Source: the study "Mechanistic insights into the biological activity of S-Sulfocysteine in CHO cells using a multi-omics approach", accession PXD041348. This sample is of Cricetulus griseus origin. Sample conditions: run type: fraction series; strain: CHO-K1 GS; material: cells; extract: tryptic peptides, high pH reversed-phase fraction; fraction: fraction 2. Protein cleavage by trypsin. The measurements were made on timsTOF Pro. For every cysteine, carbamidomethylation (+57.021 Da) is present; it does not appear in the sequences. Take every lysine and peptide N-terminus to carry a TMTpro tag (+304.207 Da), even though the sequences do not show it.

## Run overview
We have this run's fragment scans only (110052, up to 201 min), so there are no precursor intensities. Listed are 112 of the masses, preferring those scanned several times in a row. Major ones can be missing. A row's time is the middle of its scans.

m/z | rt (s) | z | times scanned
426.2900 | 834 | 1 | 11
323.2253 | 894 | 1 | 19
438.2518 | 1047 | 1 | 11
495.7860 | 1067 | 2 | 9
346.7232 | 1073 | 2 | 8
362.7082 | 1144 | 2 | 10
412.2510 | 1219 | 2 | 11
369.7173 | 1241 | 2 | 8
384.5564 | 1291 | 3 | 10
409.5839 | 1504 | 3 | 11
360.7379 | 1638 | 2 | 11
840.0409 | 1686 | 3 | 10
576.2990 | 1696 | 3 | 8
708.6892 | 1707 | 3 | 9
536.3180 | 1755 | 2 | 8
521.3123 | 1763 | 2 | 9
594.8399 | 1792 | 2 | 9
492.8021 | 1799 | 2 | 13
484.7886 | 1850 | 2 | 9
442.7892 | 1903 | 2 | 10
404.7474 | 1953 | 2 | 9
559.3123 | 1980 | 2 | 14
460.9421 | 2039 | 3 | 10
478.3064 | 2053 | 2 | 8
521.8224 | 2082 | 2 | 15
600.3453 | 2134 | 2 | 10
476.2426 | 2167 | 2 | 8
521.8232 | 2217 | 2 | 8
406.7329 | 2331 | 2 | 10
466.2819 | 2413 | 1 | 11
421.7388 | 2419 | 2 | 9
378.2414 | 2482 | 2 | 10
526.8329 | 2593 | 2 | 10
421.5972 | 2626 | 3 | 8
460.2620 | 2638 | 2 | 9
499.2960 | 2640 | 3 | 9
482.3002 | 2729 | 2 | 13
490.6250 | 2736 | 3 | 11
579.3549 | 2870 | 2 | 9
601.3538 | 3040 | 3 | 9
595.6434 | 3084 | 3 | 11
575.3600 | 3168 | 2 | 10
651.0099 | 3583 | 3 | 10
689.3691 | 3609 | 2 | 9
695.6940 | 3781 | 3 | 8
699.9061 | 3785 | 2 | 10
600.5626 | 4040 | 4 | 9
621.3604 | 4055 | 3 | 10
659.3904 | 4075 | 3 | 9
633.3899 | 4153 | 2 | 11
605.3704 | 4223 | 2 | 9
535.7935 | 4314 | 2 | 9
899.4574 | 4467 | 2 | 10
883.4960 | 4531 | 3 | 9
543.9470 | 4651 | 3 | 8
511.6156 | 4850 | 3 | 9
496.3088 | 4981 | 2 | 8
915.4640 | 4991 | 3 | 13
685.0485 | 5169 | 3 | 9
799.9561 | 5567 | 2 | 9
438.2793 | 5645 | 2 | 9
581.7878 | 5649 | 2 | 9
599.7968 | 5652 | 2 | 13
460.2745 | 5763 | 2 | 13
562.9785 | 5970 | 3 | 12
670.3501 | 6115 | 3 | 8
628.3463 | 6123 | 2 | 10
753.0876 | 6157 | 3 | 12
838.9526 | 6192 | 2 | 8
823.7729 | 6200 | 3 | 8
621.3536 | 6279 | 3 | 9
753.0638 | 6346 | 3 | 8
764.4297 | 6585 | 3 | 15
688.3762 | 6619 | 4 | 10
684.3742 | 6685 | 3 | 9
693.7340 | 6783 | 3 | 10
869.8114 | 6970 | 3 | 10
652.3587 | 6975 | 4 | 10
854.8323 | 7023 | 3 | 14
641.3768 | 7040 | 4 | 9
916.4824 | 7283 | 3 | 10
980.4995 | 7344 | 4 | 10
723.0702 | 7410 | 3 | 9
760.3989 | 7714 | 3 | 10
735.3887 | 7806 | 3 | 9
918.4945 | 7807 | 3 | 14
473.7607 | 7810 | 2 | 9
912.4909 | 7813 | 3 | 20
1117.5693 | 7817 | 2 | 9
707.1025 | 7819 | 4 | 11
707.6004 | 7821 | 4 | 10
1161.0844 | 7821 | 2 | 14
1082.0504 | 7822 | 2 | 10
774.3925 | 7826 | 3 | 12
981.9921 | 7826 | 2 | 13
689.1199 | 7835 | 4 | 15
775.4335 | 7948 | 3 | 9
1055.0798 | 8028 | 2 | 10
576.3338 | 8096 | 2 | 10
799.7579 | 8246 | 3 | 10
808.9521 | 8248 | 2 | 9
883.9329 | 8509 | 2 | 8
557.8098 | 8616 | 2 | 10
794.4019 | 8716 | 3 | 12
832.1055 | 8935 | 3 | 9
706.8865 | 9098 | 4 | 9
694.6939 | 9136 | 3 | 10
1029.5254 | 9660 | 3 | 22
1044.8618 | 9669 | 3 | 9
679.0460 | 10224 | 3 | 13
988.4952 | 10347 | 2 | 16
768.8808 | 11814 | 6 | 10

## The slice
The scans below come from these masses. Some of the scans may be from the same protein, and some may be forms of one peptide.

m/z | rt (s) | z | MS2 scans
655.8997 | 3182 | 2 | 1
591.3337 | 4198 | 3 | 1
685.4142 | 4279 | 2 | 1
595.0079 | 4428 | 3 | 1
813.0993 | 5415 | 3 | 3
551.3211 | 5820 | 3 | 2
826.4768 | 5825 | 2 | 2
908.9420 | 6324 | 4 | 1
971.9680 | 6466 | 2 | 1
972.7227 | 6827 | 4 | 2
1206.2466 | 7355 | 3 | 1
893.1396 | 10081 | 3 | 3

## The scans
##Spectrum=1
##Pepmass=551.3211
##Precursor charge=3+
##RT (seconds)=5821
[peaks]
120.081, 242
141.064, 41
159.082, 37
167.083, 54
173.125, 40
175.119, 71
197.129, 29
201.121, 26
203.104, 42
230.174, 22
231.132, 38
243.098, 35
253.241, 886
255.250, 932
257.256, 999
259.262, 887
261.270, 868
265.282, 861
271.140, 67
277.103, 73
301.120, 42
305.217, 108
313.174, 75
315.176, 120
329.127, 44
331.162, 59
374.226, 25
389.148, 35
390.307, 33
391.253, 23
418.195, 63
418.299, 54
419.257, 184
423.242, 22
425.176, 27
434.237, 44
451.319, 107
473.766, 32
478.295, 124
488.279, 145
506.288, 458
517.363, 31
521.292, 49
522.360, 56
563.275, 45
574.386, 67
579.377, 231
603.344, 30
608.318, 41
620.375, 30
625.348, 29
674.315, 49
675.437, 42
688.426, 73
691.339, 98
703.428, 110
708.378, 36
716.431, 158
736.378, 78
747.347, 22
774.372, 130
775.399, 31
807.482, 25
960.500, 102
Assignments: b1 419.257, y1 451.319, a2 478.295, b2-H2O 488.279, b2 506.288, y2 522.360, y3 579.377, b3 603.344, y4-NH3 675.437, a4 688.426, b4 716.431, y5 807.482, b6 960.500
Match: NSPIEDLGAK (0.99)

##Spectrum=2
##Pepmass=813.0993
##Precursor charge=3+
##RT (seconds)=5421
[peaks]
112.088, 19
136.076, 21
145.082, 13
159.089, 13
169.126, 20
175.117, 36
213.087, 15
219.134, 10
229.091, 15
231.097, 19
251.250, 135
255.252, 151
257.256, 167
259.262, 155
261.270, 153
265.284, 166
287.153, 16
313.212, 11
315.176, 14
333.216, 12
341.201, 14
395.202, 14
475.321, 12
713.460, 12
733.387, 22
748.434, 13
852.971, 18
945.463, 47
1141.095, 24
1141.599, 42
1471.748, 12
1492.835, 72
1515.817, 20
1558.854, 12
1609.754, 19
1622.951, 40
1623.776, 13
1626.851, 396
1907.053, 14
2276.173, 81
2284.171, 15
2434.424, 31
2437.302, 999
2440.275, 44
Assignments: imm R-NH3 112.088, y1 175.117, b2 475.321, b4-NH3 713.460, y7 733.387, b14²⁺ 852.971, y9 945.463, b12 1492.835, parent 2437.302
Match: VAVRPPPVGAEDPDVTASAER (0.60)

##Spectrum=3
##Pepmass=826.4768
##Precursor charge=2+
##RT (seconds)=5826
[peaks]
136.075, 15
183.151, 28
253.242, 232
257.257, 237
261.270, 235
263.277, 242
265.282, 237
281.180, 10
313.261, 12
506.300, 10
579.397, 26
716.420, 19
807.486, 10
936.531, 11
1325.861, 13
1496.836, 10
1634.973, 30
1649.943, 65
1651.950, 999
Assignments: b4 716.420, y5 807.486, y6 936.531, parent 1651.950
Match: NSPIEDLGAK (0.60)

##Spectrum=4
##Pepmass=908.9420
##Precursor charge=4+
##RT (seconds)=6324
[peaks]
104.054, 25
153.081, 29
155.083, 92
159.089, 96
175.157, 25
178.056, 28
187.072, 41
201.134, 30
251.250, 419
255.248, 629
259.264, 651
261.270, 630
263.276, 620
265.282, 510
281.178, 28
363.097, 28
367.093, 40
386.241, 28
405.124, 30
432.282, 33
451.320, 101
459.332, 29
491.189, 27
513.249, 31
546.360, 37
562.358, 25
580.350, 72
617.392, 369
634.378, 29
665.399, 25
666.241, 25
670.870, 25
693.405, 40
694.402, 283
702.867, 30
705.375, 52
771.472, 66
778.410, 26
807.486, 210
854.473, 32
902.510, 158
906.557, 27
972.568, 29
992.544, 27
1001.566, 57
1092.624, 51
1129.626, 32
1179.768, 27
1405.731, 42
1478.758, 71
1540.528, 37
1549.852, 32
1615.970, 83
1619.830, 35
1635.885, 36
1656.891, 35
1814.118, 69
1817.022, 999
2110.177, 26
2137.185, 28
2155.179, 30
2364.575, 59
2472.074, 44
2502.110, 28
Assignments: imm M 104.054, y1 451.320, b2 546.360, y2-H2O 562.358, b3 617.392, y3 694.402, b5 771.472, y4 807.486, b6 902.510, y5 906.557, b7 1001.566, y7 1092.624, b8 1129.626, b12 1619.830
Match: QLAPGMVQQM[Oxidation]QSVCSDCNGEGEVINEK (0.90)

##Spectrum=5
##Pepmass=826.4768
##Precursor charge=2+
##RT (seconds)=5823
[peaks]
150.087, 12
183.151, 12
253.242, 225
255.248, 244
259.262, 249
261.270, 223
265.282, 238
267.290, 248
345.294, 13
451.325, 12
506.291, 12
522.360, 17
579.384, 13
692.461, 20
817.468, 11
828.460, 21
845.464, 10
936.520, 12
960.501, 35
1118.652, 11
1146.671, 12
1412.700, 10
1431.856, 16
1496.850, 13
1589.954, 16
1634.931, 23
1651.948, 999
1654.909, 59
The same neutral mass as scan 1, at another charge and at about the same time. Recurring here: that scan's b2, b6, y1, y2 and y3.
Assignments: y1 451.325, b2 506.291, y2 522.360, y3 579.384, y4 692.461, parent-H2O²⁺ 817.468, b5 845.464, y6 936.520, b6 960.501, y8 1146.671, parent 1651.948
Match: NSPIEDLGAK (0.90)

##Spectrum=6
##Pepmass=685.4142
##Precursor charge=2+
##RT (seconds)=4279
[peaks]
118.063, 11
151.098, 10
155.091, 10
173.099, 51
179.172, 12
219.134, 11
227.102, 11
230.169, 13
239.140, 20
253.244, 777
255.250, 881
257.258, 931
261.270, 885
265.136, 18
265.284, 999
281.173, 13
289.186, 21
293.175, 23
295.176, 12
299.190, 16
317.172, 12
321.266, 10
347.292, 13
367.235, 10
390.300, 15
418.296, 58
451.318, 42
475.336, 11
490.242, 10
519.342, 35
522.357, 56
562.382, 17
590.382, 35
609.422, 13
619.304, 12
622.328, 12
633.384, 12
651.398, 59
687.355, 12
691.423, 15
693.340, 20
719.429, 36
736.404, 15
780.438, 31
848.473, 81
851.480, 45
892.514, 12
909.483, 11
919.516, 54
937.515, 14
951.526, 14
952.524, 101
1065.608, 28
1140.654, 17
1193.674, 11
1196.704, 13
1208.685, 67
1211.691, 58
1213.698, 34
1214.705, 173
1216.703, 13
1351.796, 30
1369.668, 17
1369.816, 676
Assignments: a1 390.300, b1 418.296, y1 451.318, b2 519.342, y2 522.357, a3 562.382, b3 590.382, y3-H2O 633.384, y3 651.398, b4 719.429, y4 780.438, b5 848.473, y5 851.480, b6 919.516, y6 952.524, parent 1369.816
Match: LTAEEAK (0.90)

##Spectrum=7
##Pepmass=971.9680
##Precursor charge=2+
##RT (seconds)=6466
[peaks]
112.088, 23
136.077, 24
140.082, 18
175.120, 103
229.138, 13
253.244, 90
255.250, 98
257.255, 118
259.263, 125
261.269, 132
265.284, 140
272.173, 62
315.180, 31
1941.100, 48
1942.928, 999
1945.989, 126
Assignments: imm R-NH3 112.088, imm Y 136.077, y1 175.120, y2 272.173, parent 1942.928
Match: VQAWYMDESAADPR (0.60)

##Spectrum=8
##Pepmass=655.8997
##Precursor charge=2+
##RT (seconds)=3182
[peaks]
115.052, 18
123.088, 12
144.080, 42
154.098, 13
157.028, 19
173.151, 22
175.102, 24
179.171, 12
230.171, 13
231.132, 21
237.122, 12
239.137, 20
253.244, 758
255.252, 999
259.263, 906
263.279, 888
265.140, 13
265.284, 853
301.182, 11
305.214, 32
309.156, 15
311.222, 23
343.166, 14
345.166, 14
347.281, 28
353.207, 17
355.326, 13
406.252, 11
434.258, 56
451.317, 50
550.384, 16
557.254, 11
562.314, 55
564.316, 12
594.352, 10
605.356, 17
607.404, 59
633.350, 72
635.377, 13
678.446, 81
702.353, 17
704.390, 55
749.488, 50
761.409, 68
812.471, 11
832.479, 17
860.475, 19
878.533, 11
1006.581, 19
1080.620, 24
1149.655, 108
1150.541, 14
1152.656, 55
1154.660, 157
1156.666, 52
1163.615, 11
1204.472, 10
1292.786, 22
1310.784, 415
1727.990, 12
Assignments: whole tag 305.214, b1 434.258, y1 451.317, y2 550.384, b2 562.314, a3 605.356, y3 607.404, b3 633.350, y4 678.446, b4 704.390, y5 749.488, b5 761.409, a6 832.479, b6 860.475, parent 1310.784
Match: EQAAGVK (0.90)

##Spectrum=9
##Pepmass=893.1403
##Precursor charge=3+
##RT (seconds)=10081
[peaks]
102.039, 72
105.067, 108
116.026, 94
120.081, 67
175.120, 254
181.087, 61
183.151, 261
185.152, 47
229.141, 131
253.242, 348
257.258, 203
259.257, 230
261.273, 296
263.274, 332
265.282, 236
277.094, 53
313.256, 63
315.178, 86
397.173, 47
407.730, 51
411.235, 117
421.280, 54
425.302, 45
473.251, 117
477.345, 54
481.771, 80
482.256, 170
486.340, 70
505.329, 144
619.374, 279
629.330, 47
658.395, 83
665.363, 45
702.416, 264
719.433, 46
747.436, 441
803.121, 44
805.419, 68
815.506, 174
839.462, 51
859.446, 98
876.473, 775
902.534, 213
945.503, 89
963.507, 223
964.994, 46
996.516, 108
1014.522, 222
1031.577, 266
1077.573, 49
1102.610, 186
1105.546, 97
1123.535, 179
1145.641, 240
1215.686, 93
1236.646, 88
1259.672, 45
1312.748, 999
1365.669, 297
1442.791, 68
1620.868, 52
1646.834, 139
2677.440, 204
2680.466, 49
Assignments: y1 175.120, a2 477.345, y4 486.340, b2 505.329, b3 619.374, y6 702.416, a4 719.433, b4 747.436, y7 815.506, b5-NH3 859.446, b5 876.473, y8 902.534, b6-H2O 945.503, b6 963.507, y9 1031.577, y10 1102.610, b7-H2O 1105.546, b7 1123.535, y11 1215.686, y12 1312.748, b9 1365.669, b12 1646.834
Match: SINQESCIEPLAESITDVLVR (0.99)

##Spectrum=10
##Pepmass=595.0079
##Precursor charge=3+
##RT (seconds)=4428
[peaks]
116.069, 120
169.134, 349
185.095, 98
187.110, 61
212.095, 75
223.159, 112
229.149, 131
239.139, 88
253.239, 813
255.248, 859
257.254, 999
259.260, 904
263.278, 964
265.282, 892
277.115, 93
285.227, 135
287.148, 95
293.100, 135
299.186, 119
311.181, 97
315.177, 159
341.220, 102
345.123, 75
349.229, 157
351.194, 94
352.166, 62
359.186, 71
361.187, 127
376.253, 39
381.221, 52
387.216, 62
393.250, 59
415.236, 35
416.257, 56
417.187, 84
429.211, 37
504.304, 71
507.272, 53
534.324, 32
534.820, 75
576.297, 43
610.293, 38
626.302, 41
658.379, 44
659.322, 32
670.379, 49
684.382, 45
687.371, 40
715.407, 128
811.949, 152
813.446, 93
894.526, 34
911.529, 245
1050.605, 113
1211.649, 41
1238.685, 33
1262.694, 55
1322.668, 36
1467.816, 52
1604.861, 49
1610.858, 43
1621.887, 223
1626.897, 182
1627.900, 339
Assignments: b1 376.253, y3 416.257, b2 504.304, y9²⁺ 534.324, b7²⁺ 534.820, y5 658.379, b10²⁺ 684.382, y6 715.407, y8 911.529, b7-H2O 1050.605, y11-NH3 1262.694
Match: AQPDRPVGLEQLR (0.90)

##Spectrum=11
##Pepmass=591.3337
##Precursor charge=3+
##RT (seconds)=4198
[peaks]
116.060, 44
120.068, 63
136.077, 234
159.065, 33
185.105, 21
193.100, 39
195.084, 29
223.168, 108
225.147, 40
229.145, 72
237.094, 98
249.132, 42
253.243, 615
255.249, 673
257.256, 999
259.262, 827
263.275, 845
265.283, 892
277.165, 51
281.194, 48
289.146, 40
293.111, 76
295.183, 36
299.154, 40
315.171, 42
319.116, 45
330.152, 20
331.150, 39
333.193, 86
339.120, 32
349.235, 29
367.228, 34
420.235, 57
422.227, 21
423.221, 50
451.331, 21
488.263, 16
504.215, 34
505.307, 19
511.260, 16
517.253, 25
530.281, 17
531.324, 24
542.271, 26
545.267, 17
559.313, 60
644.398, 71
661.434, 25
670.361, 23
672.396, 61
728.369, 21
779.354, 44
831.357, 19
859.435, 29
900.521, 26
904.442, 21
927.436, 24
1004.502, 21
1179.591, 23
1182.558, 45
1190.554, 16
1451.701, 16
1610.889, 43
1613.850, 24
Assignments: no ion series assigned
Match: no confident match

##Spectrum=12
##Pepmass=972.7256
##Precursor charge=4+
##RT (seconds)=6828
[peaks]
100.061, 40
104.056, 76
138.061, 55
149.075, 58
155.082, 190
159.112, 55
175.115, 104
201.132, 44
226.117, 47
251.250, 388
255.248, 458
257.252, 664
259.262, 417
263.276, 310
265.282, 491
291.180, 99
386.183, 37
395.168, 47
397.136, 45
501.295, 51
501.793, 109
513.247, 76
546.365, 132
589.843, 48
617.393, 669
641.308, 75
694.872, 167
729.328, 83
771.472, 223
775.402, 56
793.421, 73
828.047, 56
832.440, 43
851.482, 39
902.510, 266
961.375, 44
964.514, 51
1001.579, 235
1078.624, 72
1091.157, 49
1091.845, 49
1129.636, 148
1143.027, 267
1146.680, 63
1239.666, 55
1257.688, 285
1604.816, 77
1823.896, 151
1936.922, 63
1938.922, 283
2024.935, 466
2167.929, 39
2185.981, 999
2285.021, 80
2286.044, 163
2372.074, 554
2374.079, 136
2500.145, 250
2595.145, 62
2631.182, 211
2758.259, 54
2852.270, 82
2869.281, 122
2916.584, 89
Compared with scan 4, the neutral mass is about 255.13 Da heavier. Shared peaks include scan 4's b2, b3, b5, b6, b7 and b8.
Assignments: int. PG 155.082, int. APG 226.117, int. PGMVQ 513.247, b2 546.365, b3 617.393, int. PGMVQQ 641.308, y16³⁺ 729.328, b5 771.472, y11²⁺ 775.402, y12²⁺ 832.440, y4 851.482, b6 902.510, b7 1001.579, y6 1078.624, y26³⁺ 1091.157, b8 1129.636, y17²⁺ 1143.027, b9-H2O 1239.666, b9 1257.688, y13 1823.896, y14 1938.922, y16-H2O 2167.929, y16 2185.981, y17 2285.021, y18 2372.074, y19 2500.145, y20 2631.182, y22-H2O 2869.281
Match: QLAPGMVQQMQSVCSDCNGEGEVINEKDR (0.99)

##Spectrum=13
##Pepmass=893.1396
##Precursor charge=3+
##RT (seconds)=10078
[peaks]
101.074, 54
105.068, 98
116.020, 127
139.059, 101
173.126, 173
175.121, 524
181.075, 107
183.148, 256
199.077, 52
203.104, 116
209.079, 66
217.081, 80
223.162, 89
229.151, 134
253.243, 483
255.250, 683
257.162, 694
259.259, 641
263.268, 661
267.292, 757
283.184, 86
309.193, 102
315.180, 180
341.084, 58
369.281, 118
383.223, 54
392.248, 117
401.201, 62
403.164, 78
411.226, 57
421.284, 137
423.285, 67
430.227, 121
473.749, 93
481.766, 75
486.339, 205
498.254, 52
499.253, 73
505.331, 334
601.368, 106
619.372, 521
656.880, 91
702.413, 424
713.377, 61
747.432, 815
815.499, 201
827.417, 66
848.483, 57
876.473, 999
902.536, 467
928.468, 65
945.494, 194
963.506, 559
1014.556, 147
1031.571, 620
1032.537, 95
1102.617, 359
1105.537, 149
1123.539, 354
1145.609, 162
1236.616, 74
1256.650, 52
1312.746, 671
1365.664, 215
Same precursor as scan 9 and at about the same time. The peaks in common include that scan's y1, y4, y6, y7, y8, y9, y10 and y12.
Assignments: y1 175.121, int. ES 217.081, y2-NH3 257.162, b1 392.248, int. LAES 401.201, int. CIE 403.164, int. EPLA 411.226, y4 486.339, int. PLAES 498.254, b2 505.331, y5 601.368, b3 619.372, y12²⁺ 656.880, y6 702.413, b4 747.432, y7 815.499, a5 848.483, b5 876.473, y8 902.536, b6-H2O 945.494, b6 963.506, y9-NH3 1014.556, y9 1031.571, y10 1102.617, b7-H2O 1105.537, b7 1123.539, b8 1236.616, y12 1312.746, b9 1365.664
Match: SINQESCIEPLAESITDVLVR (0.99)

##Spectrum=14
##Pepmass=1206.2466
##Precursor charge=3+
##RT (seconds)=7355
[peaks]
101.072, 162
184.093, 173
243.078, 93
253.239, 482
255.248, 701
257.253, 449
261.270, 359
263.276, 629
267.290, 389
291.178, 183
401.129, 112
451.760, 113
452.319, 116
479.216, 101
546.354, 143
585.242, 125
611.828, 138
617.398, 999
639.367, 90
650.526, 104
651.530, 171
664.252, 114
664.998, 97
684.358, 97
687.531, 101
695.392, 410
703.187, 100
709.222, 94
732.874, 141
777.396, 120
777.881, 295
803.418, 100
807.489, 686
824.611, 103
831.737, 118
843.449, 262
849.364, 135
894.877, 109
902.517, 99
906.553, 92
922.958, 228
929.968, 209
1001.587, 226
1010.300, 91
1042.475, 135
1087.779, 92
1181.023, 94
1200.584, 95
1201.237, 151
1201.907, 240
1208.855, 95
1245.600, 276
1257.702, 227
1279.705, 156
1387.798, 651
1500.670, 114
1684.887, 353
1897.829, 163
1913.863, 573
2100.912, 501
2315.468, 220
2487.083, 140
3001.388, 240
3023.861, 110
Relative to scan 4, the neutral mass is about 16.02 Da lighter. The peaks in common include scan 4's b2, b3, b6, b7, y4 and y5.
Assignments: imm Q 101.072, b2 546.354, b3 617.398, y4 807.489, b6 902.517, y5 906.553, b7 1001.587, y16-NH3²⁺ 1042.475, parent-NH3³⁺ 1200.584, b9 1257.702, y24²⁺ 1500.670, b13-H2O 1684.887, y14-NH3 1897.829, y16 2100.912
Match: QLAPGMVQQMQSVCSDCNGEGEVINEK (0.90)

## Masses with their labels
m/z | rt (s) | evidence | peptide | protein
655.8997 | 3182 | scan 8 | EQAAGVK | Mcl1
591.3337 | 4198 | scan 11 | unlabelled | -
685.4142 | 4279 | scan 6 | LTAEEAK | Mcl1
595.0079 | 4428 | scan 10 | AQPDRPVGLEQLR | Adi1
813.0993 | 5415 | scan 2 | VAVRPPPVGAEDPDVTASAER (uncertain) | Mcl1, if the peptide is right
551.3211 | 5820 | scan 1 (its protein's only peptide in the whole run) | NSPIEDLGAK | Tbc1d9b (rests on one peptide)
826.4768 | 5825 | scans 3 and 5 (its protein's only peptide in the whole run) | NSPIEDLGAK | Tbc1d9b (rests on one peptide)
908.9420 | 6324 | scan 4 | QLAPGMVQQM[Oxidation]QSVCSDCNGEGEVINEK | Dnaja2
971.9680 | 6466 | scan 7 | VQAWYMDESAADPR (uncertain) | Adi1, if the peptide is right
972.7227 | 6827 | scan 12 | QLAPGMVQQMQSVCSDCNGEGEVINEKDR | Dnaja2
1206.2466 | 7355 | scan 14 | QLAPGMVQQMQSVCSDCNGEGEVINEK | Dnaja2
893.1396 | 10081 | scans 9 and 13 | SINQESCIEPLAESITDVLVR | Mcl1

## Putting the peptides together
- Scans 4, 12 and 14: 2 peptides of DnaJ homolog subfamily A member 2 (Dnaja2, A0A8C2MJR1). These scans cover residues 173-201 of its 412 residues.
- Scans 6, 8, 9 and 13: 3 peptides of Induced myeloid leukemia cell differentiation protein Mcl-1 homolog (Mcl1, A0A8C2MG79). These scans cover residues 33-39, 178-184 and 270-290 of its 340 residues. Scan 2 may belong here too.